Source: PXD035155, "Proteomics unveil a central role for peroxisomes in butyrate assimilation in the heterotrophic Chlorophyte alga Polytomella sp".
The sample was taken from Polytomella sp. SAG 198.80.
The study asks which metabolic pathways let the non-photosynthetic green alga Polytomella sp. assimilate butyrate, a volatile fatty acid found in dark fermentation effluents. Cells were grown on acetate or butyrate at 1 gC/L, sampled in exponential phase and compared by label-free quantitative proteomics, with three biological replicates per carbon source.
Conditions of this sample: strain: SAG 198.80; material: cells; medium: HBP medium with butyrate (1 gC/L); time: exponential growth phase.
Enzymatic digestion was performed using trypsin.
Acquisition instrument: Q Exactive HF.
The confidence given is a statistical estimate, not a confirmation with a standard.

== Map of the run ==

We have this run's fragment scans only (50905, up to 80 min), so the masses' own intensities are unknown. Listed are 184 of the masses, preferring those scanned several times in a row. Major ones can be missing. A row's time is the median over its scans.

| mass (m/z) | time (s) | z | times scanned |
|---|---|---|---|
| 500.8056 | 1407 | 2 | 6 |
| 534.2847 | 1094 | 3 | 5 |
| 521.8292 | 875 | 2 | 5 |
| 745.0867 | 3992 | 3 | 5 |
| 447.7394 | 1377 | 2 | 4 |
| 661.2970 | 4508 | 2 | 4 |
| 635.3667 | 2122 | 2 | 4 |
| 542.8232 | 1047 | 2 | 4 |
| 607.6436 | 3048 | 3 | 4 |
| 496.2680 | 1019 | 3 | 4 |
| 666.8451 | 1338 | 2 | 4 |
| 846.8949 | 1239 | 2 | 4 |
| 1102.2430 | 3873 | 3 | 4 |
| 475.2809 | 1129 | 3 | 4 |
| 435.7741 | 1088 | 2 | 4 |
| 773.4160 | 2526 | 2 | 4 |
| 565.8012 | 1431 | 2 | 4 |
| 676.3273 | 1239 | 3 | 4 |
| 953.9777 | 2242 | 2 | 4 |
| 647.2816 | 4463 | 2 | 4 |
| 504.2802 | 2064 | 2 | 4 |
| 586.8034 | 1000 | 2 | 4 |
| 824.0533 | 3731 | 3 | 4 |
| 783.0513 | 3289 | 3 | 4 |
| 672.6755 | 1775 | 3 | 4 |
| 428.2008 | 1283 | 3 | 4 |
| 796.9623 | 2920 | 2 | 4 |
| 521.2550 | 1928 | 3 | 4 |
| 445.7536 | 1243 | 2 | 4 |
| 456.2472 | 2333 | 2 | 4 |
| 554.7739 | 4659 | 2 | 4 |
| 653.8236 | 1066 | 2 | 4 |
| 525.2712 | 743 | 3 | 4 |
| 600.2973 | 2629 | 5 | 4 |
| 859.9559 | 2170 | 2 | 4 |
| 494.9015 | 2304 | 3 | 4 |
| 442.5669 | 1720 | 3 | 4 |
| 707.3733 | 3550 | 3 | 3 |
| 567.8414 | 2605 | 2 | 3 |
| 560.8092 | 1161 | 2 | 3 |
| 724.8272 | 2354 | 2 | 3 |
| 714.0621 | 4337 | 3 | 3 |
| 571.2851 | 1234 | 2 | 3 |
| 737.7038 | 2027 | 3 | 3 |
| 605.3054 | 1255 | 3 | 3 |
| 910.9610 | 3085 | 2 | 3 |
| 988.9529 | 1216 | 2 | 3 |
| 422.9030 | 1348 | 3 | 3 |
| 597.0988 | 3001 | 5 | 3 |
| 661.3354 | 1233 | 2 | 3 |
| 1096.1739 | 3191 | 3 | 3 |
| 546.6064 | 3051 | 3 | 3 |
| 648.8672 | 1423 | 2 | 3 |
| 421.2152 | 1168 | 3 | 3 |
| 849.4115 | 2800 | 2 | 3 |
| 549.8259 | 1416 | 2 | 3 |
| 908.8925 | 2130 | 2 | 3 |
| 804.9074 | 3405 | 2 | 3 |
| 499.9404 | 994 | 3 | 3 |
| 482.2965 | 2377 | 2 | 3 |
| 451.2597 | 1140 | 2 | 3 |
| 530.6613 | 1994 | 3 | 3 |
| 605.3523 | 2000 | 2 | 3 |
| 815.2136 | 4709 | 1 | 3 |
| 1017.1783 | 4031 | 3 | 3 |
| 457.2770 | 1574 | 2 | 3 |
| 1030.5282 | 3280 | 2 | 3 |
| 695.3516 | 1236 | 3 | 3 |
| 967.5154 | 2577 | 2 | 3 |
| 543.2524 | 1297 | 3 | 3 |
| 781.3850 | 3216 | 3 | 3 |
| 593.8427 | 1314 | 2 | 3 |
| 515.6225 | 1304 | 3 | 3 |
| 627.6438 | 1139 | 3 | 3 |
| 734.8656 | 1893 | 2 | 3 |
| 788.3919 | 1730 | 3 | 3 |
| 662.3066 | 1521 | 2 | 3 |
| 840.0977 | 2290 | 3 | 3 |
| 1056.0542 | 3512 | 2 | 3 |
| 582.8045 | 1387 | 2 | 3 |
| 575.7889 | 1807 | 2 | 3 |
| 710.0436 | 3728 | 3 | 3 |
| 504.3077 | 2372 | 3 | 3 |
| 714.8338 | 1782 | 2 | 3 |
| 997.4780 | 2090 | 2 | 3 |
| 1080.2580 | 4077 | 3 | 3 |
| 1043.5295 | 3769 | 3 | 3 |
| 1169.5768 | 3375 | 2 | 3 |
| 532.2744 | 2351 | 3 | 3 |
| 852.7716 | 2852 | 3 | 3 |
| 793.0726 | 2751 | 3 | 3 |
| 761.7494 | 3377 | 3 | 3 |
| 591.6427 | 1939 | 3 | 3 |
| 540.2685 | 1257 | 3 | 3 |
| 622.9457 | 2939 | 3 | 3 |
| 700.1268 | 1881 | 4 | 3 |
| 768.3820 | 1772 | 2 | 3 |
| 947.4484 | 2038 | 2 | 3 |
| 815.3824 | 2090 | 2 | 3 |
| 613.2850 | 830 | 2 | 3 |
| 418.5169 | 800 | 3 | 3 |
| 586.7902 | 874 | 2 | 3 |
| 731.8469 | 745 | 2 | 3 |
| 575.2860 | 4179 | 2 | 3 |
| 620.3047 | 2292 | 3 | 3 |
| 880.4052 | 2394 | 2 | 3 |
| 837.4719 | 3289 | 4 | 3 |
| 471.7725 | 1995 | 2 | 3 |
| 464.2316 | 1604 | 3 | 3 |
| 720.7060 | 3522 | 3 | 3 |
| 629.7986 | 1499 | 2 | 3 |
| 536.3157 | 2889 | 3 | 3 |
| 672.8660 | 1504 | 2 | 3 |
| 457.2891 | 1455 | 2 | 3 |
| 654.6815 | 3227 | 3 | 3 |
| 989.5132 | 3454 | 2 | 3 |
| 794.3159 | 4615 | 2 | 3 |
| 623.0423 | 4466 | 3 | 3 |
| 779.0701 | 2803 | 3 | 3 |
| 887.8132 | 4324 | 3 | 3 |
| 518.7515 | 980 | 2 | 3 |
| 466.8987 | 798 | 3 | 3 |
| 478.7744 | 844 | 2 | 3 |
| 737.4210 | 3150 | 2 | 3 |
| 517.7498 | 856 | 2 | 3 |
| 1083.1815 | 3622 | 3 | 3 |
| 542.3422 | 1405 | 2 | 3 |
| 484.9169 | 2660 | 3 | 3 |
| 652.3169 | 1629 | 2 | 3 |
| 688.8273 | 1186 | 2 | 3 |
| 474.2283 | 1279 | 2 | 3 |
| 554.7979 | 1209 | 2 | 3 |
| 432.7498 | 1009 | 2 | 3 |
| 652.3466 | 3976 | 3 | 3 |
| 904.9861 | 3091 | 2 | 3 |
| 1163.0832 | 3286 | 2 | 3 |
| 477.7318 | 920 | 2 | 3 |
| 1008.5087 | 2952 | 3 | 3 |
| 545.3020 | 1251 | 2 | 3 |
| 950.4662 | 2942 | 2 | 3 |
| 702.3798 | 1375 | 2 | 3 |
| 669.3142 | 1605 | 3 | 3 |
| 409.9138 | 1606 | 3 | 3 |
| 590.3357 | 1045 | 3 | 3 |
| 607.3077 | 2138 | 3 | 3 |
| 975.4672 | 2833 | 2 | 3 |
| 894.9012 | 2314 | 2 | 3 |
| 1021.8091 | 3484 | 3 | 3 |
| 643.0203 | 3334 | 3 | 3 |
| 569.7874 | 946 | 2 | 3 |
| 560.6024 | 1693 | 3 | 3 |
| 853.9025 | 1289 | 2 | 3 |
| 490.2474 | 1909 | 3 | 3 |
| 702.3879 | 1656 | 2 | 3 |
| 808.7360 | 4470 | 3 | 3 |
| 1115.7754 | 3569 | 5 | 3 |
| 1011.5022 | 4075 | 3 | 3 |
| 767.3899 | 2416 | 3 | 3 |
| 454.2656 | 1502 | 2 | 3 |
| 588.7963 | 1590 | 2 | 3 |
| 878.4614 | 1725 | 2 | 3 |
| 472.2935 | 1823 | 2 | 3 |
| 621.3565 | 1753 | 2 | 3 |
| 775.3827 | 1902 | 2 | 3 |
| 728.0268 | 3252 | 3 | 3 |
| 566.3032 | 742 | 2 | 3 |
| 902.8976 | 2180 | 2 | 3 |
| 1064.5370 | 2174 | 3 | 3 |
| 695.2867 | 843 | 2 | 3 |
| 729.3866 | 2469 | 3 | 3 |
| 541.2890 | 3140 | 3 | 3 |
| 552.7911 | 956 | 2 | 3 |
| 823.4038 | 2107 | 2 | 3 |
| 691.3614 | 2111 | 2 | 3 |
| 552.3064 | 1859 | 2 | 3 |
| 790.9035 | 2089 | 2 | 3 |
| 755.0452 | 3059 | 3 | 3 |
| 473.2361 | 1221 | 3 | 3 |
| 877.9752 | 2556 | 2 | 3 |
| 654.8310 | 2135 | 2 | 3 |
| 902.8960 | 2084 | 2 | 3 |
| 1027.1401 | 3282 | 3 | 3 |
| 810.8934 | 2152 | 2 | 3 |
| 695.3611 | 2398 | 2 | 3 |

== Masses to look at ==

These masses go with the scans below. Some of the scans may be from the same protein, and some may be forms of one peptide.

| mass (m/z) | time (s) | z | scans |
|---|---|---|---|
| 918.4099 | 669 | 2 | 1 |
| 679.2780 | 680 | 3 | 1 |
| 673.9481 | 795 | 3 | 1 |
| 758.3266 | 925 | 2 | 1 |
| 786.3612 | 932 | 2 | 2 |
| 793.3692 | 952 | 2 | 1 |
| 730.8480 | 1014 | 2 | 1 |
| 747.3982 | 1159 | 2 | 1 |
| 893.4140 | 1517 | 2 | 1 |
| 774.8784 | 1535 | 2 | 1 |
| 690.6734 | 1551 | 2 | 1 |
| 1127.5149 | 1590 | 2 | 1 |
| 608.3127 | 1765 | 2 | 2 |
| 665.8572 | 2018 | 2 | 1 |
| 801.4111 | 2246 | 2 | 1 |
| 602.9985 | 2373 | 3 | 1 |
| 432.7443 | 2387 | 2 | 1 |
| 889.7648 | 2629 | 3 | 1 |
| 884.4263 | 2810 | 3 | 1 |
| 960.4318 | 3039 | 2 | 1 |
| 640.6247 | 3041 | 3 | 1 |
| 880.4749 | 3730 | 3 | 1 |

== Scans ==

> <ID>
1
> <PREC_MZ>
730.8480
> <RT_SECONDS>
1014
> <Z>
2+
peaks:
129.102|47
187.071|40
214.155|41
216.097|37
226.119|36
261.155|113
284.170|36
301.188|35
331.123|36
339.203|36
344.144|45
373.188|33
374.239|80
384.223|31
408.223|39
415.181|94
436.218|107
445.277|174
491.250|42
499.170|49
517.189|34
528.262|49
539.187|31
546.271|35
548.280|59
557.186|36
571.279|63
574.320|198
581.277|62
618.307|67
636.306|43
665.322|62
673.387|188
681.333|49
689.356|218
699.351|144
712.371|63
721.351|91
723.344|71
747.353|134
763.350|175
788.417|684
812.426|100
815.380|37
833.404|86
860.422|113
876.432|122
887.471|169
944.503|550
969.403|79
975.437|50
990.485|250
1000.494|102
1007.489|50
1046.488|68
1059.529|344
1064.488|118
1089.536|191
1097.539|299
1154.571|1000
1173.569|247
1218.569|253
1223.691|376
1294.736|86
Best candidate: ADTNDGVDVEALNK, probability 0.99
Explained peaks:
mz,ion
261.16,y2
374.24,y3
445.28,y4
574.32,y5
673.39,y6
788.42,y7
944.50,y9
1059.53,y10
1173.57,y11
187.07,b2
517.19,b5
129.10,y1-18
557.19,b6-17
331.12,DTN internal
344.14,DVE internal
415.18,DVEA internal

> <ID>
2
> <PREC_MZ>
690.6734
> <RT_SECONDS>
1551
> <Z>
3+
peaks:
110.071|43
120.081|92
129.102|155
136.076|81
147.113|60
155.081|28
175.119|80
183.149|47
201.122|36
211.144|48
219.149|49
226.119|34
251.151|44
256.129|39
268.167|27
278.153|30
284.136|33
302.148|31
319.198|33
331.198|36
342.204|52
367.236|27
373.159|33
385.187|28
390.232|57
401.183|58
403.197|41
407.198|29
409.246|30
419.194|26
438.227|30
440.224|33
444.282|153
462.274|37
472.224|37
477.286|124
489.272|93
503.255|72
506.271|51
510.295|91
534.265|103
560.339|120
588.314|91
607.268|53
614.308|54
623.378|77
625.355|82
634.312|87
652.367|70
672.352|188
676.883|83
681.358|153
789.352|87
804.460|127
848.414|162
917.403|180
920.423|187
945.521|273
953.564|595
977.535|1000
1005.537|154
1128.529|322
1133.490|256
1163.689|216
Best candidate: VPAGM[+15.9949]TSEQFSNLMAVDKK picked at isotope +1, probability 0.98
Explained peaks:
mz,ion
147.11,y1
390.23,y3
560.34,y5
804.46,y7
1005.54,y9
268.17,b3
472.22,b5
789.35,b8
917.40,b9
129.10,y1-18
1133.49,b11-18
120.08,immonium F

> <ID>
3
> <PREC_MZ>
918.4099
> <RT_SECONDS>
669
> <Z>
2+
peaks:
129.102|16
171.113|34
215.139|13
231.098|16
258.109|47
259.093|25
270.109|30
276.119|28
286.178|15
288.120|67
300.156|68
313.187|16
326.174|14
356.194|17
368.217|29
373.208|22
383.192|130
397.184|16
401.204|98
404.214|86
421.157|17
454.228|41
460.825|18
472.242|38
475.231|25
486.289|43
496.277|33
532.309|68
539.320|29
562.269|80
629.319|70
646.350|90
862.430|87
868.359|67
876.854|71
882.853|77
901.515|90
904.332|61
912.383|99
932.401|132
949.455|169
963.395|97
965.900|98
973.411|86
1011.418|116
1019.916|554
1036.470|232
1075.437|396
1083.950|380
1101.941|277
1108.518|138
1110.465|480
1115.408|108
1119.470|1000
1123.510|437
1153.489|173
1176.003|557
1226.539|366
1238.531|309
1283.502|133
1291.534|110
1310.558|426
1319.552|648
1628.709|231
Best candidate: not identified

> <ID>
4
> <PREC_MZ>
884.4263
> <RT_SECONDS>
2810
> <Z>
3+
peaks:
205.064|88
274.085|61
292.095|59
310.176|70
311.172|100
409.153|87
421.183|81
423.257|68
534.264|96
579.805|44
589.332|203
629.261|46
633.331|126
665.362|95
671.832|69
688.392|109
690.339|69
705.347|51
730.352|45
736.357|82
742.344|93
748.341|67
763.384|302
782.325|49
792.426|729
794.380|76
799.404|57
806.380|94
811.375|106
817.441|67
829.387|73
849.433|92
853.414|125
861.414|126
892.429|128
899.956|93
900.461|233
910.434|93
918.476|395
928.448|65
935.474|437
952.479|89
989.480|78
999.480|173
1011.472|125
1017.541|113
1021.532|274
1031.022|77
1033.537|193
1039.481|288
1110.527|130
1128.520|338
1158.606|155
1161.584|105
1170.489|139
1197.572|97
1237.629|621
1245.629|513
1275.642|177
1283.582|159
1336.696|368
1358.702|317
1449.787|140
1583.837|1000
Best candidate: M[+15.9949]GSYPMVPGHEIVGYVTEVGANVTK, probability 0.90
Explained peaks:
mz,ion
589.33,y6
688.39,y7
817.44,y8
918.48,y9
1017.54,y10
1237.63,y12
1336.70,y13
1449.79,y14
935.47,y18^2
205.06,b2
292.10,b3
782.33,b7
900.46,y9-18
849.43,y16-18^2
274.09,b3-18
534.26,PGHEI internal
633.33,PGHEIV internal

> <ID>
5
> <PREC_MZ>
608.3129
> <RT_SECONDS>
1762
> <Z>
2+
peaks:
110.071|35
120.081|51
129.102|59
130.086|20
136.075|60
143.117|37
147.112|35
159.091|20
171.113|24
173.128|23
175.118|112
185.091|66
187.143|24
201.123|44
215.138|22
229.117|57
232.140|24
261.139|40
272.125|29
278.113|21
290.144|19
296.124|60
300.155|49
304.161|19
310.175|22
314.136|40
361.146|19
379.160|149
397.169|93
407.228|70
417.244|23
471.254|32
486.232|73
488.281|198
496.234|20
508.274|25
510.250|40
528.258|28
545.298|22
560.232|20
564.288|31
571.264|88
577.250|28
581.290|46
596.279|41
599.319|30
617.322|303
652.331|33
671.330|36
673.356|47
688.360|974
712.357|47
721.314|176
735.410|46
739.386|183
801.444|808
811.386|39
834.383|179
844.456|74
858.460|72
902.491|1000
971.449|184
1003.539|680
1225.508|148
Best candidate: DPTTLAEAIER, probability 0.99
Explained peaks:
mz,ion
175.12,y1
304.16,y2
417.24,y3
488.28,y4
617.32,y5
688.36,y6
801.44,y7
902.49,y8
1003.54,y9
314.14,b3
471.25,y4-17
671.33,y6-17
296.12,b3-18
397.17,b4-18
510.25,b5-18
581.29,b6-18
185.09,a2
187.14,TL-28 internal
215.14,TL internal
272.13,AEA internal
300.16,PTT internal

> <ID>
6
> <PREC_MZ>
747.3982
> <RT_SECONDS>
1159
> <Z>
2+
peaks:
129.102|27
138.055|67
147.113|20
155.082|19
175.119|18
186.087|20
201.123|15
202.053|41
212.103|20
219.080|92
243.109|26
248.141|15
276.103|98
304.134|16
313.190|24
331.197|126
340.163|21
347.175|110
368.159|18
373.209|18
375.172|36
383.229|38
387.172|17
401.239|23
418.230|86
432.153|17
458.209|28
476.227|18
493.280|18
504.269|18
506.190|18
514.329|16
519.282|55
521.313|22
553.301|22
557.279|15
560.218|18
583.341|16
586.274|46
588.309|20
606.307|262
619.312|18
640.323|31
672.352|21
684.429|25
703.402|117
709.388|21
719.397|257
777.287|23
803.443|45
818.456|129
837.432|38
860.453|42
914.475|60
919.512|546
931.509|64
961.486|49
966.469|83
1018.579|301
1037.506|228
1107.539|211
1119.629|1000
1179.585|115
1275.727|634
Best candidate: AM[+15.9949]GVTVTVISTSPSK, probability 0.99
Explained peaks:
mz,ion
147.11,y1
331.20,y3
418.23,y4
519.28,y5
606.31,y6
719.40,y7
818.46,y8
919.51,y9
1018.58,y10
1119.63,y11
1275.73,y13
219.08,b2
276.10,b3
375.17,b4
129.10,y1-18
313.19,y3-18
588.31,y6-18
155.08,b2-64
212.10,b3-64
458.21,b5-18
557.28,b6-18
347.18,a4
201.12,VT internal
304.13,M[+15.9949]GV internal
401.24,VTVT internal

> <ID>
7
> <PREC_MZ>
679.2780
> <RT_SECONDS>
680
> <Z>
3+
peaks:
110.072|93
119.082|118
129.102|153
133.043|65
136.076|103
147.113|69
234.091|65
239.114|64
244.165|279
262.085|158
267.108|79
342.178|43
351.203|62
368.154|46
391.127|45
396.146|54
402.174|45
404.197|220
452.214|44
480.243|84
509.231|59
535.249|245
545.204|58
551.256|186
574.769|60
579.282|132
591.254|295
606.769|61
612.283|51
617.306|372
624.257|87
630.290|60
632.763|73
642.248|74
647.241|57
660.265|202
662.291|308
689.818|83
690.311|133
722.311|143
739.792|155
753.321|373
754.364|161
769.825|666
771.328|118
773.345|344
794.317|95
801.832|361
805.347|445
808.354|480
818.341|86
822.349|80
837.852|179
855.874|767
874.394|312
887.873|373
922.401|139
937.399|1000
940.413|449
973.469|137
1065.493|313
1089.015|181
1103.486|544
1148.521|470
Best candidate: TC[+57.0215]TAC[+57.0215]TEM[+15.9949]KEEQFC[+57.0215]PK, probability 0.99
Explained peaks:
mz,ion
147.11,y1
244.17,y2
404.20,y3
551.26,y4
808.35,y6
937.40,y7
1065.49,y8
606.77,y9^2
801.83,y12^2
887.87,y14^2
262.09,b2
129.10,y1-18
662.29,y5-17
574.77,y9-64^2
855.87,y14-64^2
234.09,a2
391.13,C[+57.0215]TE internal
133.04,immonium C(cam)

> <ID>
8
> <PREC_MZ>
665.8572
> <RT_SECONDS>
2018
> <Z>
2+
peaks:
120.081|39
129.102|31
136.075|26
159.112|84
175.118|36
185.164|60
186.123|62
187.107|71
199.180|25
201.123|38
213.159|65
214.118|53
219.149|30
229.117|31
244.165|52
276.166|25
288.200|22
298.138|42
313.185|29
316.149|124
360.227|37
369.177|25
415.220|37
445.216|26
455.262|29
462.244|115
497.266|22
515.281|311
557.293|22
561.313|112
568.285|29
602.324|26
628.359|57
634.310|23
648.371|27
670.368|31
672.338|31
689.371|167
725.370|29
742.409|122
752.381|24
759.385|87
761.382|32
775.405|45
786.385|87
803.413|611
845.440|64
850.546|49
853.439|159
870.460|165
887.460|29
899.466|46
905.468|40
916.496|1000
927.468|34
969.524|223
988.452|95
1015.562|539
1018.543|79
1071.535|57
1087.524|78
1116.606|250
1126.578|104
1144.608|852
Best candidate: SVEVLNQVWTR, probability 0.99
Explained peaks:
mz,ion
175.12,y1
276.17,y2
462.24,y3
561.31,y4
689.37,y5
803.41,y6
916.50,y7
1015.56,y8
1144.61,y9
187.11,b2
316.15,b3
415.22,b4
445.22,y3-17
672.34,y5-17
786.39,y6-17
899.47,y7-17
298.14,b3-18
159.11,a2
185.16,VL-28 internal
201.12,VE-28 internal
213.16,VL internal
229.12,VE internal
455.26,VLNQ internal

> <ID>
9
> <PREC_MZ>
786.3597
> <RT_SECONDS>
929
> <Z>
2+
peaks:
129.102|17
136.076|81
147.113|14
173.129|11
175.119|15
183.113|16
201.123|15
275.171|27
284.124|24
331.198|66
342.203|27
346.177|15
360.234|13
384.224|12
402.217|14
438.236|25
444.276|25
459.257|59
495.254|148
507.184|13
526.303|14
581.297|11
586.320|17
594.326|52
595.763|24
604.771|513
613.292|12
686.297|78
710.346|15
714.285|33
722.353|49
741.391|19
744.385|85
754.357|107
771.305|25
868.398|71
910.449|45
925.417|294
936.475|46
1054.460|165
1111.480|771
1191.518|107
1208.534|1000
Best candidate: VTYPGEGNC[+57.0215]VGYGAK, probability 0.99
Explained peaks:
mz,ion
147.11,y1
275.17,y3
438.24,y4
495.25,y5
594.33,y6
754.36,y7
868.40,y8
925.42,y9
1054.46,y10
1111.48,y11
1208.53,y12
604.77,y12^2
686.30,y13^2
201.12,b2
129.10,y1-18
1191.52,y12-17
595.76,y12-18^2
183.11,b2-18
346.18,b3-18
173.13,a2
284.12,PGE internal
136.08,immonium Y

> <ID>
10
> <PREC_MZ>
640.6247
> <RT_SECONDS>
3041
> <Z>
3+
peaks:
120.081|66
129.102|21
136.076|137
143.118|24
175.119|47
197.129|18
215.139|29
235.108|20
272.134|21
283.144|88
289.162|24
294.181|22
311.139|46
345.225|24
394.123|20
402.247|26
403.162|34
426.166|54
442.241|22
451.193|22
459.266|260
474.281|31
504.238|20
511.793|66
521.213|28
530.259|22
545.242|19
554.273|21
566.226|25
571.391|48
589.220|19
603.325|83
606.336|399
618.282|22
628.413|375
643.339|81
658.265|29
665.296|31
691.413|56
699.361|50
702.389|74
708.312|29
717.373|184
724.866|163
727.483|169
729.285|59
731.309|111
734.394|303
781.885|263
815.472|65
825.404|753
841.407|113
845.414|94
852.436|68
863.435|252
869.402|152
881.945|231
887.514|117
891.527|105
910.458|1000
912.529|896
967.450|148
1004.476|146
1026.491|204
Best candidate: YFYDFSAYEQFGLNR, probability 0.99
Explained peaks:
mz,ion
175.12,y1
289.16,y2
402.25,y3
459.27,y4
606.34,y5
734.39,y6
863.44,y7
1026.49,y8
311.14,b2
272.13,y2-17
442.24,y4-17
717.37,y6-17
283.14,a2
426.17,FYD internal
120.08,immonium F
136.08,immonium Y

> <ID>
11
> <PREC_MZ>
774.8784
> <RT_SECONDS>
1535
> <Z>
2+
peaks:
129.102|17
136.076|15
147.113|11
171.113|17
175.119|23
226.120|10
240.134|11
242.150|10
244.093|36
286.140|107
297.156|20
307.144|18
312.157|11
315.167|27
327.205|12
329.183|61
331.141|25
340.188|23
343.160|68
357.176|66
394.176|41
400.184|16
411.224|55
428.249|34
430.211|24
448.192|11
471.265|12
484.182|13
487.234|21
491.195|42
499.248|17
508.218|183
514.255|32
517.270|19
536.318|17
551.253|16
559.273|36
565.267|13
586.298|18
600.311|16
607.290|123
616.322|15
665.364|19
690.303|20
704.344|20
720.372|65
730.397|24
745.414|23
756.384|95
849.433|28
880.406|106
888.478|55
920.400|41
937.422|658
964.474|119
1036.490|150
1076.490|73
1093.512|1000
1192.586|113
Best candidate: IGDAVGVGC[+57.0215]LVNSC[+57.0215]K, probability 0.99
Explained peaks:
mz,ion
147.11,y1
307.14,y2
394.18,y3
508.22,y4
607.29,y5
720.37,y6
880.41,y7
937.42,y8
1036.49,y9
1093.51,y10
1192.59,y11
171.11,b2
286.14,b3
357.18,b4
129.10,y1-18
491.20,y4-17
920.40,y8-17
1076.49,y10-17
329.18,a4
244.09,GDA internal
327.21,LVN internal
331.14,GC[+57.0215]L internal
343.16,GDAV internal
430.21,VGC[+57.0215]L internal
487.23,C[+57.0215]LVN internal

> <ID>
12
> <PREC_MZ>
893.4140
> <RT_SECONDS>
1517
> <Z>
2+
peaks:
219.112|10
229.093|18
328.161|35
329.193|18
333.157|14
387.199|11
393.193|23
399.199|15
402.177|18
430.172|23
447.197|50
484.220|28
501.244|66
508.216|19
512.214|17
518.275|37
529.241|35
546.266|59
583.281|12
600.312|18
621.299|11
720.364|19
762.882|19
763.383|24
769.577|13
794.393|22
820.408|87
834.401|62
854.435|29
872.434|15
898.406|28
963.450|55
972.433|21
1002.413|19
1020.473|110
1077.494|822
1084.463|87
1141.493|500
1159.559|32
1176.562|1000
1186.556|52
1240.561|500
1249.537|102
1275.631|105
Best candidate: FANNVVGGENYIDM[+15.9949]AR, probability 0.99
Explained peaks:
mz,ion
393.19,y3
508.22,y4
621.30,y5
898.41,y7
1084.46,y9
1141.49,y10
1240.56,y11
219.11,b2
333.16,b3
447.20,b4
546.27,b5
329.19,y3-64
720.36,y6-64
963.45,y8-64
1020.47,y9-64
1077.49,y10-64
1176.56,y11-64
1275.63,y12-64
430.17,b4-17
529.24,b5-17
328.16,NNV internal
399.20,ANNV internal

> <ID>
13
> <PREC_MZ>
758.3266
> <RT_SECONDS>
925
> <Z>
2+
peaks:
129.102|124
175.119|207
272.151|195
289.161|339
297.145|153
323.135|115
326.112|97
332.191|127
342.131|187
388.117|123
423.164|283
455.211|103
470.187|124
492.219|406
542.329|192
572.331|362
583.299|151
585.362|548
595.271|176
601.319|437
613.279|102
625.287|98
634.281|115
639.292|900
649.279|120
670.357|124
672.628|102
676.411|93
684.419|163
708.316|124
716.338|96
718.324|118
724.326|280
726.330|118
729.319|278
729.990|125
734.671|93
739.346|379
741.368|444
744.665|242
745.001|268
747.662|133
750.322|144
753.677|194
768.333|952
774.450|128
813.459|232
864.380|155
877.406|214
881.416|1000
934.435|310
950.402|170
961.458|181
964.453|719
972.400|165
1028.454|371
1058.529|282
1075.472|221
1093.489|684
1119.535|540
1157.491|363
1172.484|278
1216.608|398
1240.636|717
Best candidate: ETQEM[+15.9949]LEFC[+57.0215]GQK, probability 0.99
Explained peaks:
mz,ion
332.19,y3
492.22,y4
639.29,y5
768.33,y6
881.42,y7
1028.45,y8
1157.49,y9
129.10,y1-18
750.32,y6-18
864.38,y7-17
964.45,y8-64
1093.49,y9-64
634.28,y10-18^2
342.13,b3-17
470.19,b4-18
726.33,parent-64^2

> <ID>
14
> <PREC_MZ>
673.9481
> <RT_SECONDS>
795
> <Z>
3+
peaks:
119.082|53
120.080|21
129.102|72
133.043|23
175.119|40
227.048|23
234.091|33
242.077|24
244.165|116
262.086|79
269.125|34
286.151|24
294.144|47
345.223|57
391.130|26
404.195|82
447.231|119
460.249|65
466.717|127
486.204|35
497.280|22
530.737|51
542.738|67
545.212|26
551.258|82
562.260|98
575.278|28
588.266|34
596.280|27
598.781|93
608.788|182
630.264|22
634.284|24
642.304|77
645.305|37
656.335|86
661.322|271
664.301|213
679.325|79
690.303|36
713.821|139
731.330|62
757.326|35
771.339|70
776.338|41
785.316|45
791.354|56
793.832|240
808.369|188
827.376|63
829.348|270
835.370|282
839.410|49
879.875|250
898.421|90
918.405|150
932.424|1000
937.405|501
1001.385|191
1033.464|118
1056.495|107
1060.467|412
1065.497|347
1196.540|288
Relative to scan 7, this peptide measures about 15.99 Da lighter. The peaks in common include scan 7's b2, y2, y3, y4, y6, y7 and y8. Moved by the same mass, divided by the ion's charge: scan 7's y9^2 to 598.78, y12^2 to 793.83, y14^2 to 879.88.
Best candidate: TC[+57.0215]TAC[+57.0215]TEMKEEQFC[+57.0215]PK, probability 0.99
Explained peaks:
mz,ion
244.17,y2
404.20,y3
551.26,y4
679.33,y5
808.37,y6
937.41,y7
1065.50,y8
1196.54,y9
598.78,y9^2
713.82,y11^2
793.83,y12^2
829.35,y13^2
879.88,y14^2
262.09,b2
129.10,y1-18
785.32,y12-17^2
234.09,a2
391.13,C[+57.0215]TE internal
120.08,immonium F
133.04,immonium C(cam)

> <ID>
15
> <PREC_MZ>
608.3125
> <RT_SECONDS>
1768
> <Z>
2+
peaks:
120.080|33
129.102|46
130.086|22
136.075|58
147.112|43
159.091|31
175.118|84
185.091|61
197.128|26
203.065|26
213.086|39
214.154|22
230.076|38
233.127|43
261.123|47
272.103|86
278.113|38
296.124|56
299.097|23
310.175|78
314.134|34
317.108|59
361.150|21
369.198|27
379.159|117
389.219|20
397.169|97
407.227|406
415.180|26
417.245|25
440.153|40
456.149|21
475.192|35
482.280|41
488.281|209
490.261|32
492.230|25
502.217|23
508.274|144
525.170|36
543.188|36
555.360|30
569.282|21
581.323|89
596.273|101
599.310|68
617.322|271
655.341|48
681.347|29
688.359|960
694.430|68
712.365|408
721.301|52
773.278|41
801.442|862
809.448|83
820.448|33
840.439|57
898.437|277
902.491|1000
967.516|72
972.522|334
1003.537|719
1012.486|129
The same precursor as scan 5 and at about the same time. The peaks in common include scan 5's y1, y3, y4, y5, y6, y7, y8 and y9.
Best candidate: DPTTLAEAIER, probability 0.99
Explained peaks:
mz,ion
175.12,y1
417.25,y3
488.28,y4
617.32,y5
688.36,y6
801.44,y7
902.49,y8
1003.54,y9
213.09,b2
314.13,b3
415.18,b4
296.12,b3-18
397.17,b4-18
185.09,a2

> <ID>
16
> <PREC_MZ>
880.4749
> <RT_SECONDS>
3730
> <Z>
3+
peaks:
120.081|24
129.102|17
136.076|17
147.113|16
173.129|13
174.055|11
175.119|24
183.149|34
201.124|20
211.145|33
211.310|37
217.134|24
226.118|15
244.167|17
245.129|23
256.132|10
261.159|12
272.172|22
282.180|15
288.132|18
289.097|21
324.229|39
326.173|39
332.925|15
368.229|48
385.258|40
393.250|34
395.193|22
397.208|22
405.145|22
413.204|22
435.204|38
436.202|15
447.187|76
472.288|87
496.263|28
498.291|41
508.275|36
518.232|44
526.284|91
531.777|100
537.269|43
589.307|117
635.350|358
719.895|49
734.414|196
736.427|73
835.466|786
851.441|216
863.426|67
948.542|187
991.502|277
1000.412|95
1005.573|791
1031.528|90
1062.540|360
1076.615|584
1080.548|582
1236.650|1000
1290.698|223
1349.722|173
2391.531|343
Best candidate: IPDSLPLDASAPLLC[+57.0215]AGITVYSPIR, probability 0.99
Explained peaks:
mz,ion
175.12,y1
385.26,y3
472.29,y4
635.35,y5
734.41,y6
835.47,y7
948.54,y8
1005.57,y9
1076.62,y10
1236.65,y11
1349.72,y12
211.15,b2
326.17,b3
413.20,b4
526.28,b5
736.43,b7
851.44,b8
1080.55,b11
1290.70,b13
368.23,y3-17
395.19,b4-18
508.28,b5-18
991.50,b10-18
1062.54,b11-18
183.15,a2
498.29,a5
173.13,SL-28 internal
201.12,SL internal
282.18,APL internal
289.10,C[+57.0215]AG internal
324.23,LPL internal
397.21,PLDA internal
136.08,immonium Y

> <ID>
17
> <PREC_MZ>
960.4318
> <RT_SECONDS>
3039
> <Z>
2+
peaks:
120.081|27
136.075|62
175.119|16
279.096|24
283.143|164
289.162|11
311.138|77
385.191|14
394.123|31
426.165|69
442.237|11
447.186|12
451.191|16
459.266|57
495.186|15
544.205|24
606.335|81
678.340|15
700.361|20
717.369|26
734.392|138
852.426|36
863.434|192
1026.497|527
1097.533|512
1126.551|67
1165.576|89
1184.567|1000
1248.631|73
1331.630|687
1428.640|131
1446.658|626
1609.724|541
The same neutral mass as scan 10, at another charge and at about the same time. Shared peaks include that scan's b2, y1, y2, y4, y5, y6, y7 and y8.
Best candidate: YFYDFSAYEQFGLNR, probability 0.99
Explained peaks:
mz,ion
175.12,y1
289.16,y2
459.27,y4
606.34,y5
734.39,y6
863.43,y7
1026.50,y8
1097.53,y9
1184.57,y10
1331.63,y11
1446.66,y12
1609.72,y13
311.14,b2
442.24,y4-17
717.37,y6-17
1428.64,y12-18
283.14,a2
279.10,YD internal
426.17,FYD internal
120.08,immonium F
136.08,immonium Y

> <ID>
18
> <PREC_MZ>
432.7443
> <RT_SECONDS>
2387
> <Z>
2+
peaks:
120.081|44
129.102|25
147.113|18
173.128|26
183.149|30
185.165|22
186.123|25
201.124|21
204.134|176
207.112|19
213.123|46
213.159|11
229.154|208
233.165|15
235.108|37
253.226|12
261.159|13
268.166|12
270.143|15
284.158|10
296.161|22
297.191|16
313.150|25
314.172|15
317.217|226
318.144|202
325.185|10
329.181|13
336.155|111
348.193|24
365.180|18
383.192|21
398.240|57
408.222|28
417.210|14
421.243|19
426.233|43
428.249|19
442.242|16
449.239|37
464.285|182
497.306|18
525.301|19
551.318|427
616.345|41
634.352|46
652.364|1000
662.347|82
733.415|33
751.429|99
Best candidate: [+42.0106]-AVTSFLGK, probability 0.99
Explained peaks:
mz,ion
147.11,y1
204.13,y2
317.22,y3
464.29,y4
551.32,y5
652.36,y6
751.43,y7
213.12,b2
314.17,b3
129.10,y1-18
186.12,y2-18
634.35,y6-18
296.16,b3-18
383.19,b4-18
173.13,VT-28 internal
201.12,VT internal
207.11,SF-28 internal
233.17,FL-28 internal
235.11,SF internal
261.16,FL internal
318.14,TSF-18 internal
336.16,TSF internal
348.19,SFL internal
449.24,TSFL internal
120.08,immonium F

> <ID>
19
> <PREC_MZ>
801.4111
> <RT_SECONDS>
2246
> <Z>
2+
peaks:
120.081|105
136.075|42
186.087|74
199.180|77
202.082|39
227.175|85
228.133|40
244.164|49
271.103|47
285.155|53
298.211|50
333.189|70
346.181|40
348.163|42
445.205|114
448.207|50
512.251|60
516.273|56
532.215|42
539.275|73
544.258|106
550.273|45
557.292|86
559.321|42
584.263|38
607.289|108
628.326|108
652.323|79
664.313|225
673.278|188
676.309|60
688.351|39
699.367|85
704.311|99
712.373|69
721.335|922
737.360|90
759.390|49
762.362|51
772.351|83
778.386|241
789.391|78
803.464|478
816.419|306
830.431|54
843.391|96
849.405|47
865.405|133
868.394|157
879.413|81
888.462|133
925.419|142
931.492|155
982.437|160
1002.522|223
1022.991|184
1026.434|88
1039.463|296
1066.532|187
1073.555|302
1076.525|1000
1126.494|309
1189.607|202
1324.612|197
Best candidate: ANVQLPSDMLEVASK, probability 0.90
Explained peaks:
mz,ion
1076.53,y10
1189.61,y11
186.09,b2
285.16,b3
516.27,y5-17

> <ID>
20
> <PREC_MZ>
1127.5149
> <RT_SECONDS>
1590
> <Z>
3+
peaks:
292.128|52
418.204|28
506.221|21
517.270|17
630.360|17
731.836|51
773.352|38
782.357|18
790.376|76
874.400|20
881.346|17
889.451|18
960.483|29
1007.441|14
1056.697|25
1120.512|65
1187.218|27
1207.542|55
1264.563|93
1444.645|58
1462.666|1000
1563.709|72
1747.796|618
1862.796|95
Best candidate: no confident match

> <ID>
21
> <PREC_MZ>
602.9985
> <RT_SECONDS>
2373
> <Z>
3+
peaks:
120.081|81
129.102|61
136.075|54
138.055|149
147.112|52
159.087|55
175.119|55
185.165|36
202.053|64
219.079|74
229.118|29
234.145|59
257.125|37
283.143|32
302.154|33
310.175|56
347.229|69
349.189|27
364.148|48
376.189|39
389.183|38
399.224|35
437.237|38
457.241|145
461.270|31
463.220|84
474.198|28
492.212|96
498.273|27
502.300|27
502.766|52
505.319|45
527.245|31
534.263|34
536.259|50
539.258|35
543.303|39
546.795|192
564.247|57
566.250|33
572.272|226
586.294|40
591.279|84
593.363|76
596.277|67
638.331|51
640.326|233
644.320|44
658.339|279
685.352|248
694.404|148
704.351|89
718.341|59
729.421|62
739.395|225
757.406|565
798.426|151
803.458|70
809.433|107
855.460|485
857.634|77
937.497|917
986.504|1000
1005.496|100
Best candidate: KEEALSVLGADTFVISK, probability 0.99
Explained peaks:
mz,ion
147.11,y1
234.15,y2
347.23,y3
593.36,y5
694.40,y6
809.43,y7
937.50,y9
658.34,b6
757.41,b7
129.10,y1-18
640.33,b6-18
739.40,b7-18
364.15,DTF internal
463.22,DTFV internal
120.08,immonium F

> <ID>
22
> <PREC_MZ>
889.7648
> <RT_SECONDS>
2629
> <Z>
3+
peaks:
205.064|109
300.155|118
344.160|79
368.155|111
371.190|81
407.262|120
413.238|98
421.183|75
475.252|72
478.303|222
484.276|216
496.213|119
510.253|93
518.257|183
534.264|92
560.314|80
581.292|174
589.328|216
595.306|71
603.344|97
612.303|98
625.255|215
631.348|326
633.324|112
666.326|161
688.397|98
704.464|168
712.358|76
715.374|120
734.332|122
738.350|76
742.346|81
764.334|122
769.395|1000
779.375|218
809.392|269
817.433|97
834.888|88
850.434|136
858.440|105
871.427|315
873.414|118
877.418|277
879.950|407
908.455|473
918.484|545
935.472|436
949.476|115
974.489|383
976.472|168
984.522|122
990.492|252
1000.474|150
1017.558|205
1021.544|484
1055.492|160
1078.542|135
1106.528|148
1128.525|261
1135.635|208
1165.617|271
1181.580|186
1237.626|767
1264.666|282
Against scan 4, the neutral mass is about 16.02 Da heavier. Recurring here: that scan's b2, y6, y7, y8, y9, y10, y12 and y18^2.
Best candidate: M[+15.9949]GSYPM[+15.9949]VPGHEIVGYVTEVGANVTK, probability 0.90
Explained peaks:
mz,ion
589.33,y6
688.40,y7
817.43,y8
918.48,y9
1017.56,y10
1237.63,y12
858.44,y16^2
935.47,y18^2
205.06,b2

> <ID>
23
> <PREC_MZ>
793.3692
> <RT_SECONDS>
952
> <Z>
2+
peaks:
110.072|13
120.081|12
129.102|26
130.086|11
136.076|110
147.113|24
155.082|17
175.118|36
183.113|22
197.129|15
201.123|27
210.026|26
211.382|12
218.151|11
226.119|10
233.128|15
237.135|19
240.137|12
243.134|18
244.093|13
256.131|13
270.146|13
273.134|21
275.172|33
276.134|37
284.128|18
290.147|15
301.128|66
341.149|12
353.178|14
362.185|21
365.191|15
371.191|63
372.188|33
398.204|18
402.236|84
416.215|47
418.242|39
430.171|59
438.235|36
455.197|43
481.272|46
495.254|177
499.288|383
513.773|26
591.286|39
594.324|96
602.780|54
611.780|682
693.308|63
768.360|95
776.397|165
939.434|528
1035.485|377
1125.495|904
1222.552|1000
Relative to scan 9, the neutral mass is about 14.02 Da heavier. Recurring here: scan 9's b2, y1, y3, y4, y5 and y6. Shifted by that mass, divided by the ion's charge: that scan's y9 to 939.43, y11 to 1125.50, y12 to 1222.55, y12^2 to 611.78, y13^2 to 693.31.
Best candidate: VTYPGEGNC[+71.0371]VGYGAK, probability 0.75 / another sequence or form, probability 0.25
Explained peaks:
mz,ion
147.11,y1
218.15,y2
275.17,y3
438.24,y4
495.25,y5
594.32,y6
939.43,y9
1125.50,y11
1222.55,y12
611.78,y12^2
693.31,y13^2
201.12,b2
129.10,y1-18
130.09,y1-17
602.78,y12-18^2
183.11,b2-18
155.08,PG internal
244.09,GEG internal
136.08,immonium Y

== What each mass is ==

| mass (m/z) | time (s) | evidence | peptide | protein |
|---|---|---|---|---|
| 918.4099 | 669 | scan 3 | not assigned | - |
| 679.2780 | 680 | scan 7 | TC[+57.0215]TAC[+57.0215]TEM[+15.9949]KEEQFC[+57.0215]PK | Enoyl reductase (ER) domain-containing protein (A0A7S0UZI6) |
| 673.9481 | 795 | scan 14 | TC[+57.0215]TAC[+57.0215]TEMKEEQFC[+57.0215]PK | Enoyl reductase (ER) domain-containing protein (A0A7S0UZI6) |
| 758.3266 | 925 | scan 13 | ETQEM[+15.9949]LEFC[+57.0215]GQK | Enoyl reductase (ER) domain-containing protein (A0A7S0UZI6) |
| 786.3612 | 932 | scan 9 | VTYPGEGNC[+57.0215]VGYGAK | Enoyl reductase (ER) domain-containing protein (A0A7S0UZI6) |
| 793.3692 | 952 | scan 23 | VTYPGEGNC[+71.0371]VGYGAK (uncertain) | Enoyl reductase (ER) domain-containing protein (A0A7S0UZI6), if the peptide is right |
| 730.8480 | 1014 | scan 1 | ADTNDGVDVEALNK | Enoyl reductase (ER) domain-containing protein (A0A7S0UZI6) |
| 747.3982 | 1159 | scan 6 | AM[+15.9949]GVTVTVISTSPSK | Enoyl reductase (ER) domain-containing protein (A0A7S0UZI6) |
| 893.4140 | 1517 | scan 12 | FANNVVGGENYIDM[+15.9949]AR | Uncharacterized protein (A0A6U0W3C2) |
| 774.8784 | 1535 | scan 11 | IGDAVGVGC[+57.0215]LVNSC[+57.0215]K | Enoyl reductase (ER) domain-containing protein (A0A7S0UZI6) |
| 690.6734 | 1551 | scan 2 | VPAGM[+15.9949]TSEQFSNLMAVDKK picked at isotope +1 | 3-dehydroquinate synthase, chloroplastic (A0A7S0UXJ1) |
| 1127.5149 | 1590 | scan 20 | not assigned | - |
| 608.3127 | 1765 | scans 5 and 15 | DPTTLAEAIER | 3-dehydroquinate synthase, chloroplastic (A0A7S0UXJ1) |
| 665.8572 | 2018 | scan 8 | SVEVLNQVWTR | 3-dehydroquinate synthase, chloroplastic (A0A7S0UXJ1) |
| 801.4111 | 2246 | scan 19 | ANVQLPSDMLEVASK | Uncharacterized protein (A0A6U0W3C2) |
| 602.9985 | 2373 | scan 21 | KEEALSVLGADTFVISK | Enoyl reductase (ER) domain-containing protein (A0A7S0UZI6) |
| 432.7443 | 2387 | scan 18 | [+42.0106]-AVTSFLGK | Mitochondrial ATP synthase subunit ASA9 (E6PBK9) |
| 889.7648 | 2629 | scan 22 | M[+15.9949]GSYPM[+15.9949]VPGHEIVGYVTEVGANVTK | Enoyl reductase (ER) domain-containing protein (A0A7S0UZI6) |
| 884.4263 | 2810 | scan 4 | M[+15.9949]GSYPMVPGHEIVGYVTEVGANVTK | Enoyl reductase (ER) domain-containing protein (A0A7S0UZI6) |
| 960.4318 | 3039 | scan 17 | YFYDFSAYEQFGLNR | Mitochondrial ATP synthase subunit ASA9 (E6PBK9) |
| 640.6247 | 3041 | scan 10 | YFYDFSAYEQFGLNR | Mitochondrial ATP synthase subunit ASA9 (E6PBK9) |
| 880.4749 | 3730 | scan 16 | IPDSLPLDASAPLLC[+57.0215]AGITVYSPIR | Enoyl reductase (ER) domain-containing protein (A0A7S0UZI6) |

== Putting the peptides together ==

- Scans 1, 4, 6, 7, 9, 11, 13, 14, 16, 21 and 22: 9 peptides of Enoyl reductase (ER) domain-containing protein (PPAR00522_LOCUS9525, A0A7S0UZI6, Polytomella parva). These scans cover residues 29-42, 74-88, 132-156, 159-189, 222-246, 275-306 and 378-389 of its 429 residues. Scan 23 may belong here too.
- Scans 2, 5, 8 and 15: 3 peptides of 3-dehydroquinate synthase, chloroplastic (PPAR00522_LOCUS8480, A0A7S0UXJ1, Polytomella parva). These scans cover residues 131-141, 265-275 and 360-378 of its 416 residues.
- Scans 10, 17 and 18: 2 peptides of Mitochondrial ATP synthase subunit ASA9 (E6PBK9, Polytomella parva). These scans cover residues 2-9 and 14-28 of its 97 residues.
- Scans 12 and 19: 2 peptides of Uncharacterized protein (PPAR00522_LOCUS12754, A0A6U0W3C2, Polytomella parva). These scans cover residues 126-140 and 377-392 of its 397 residues.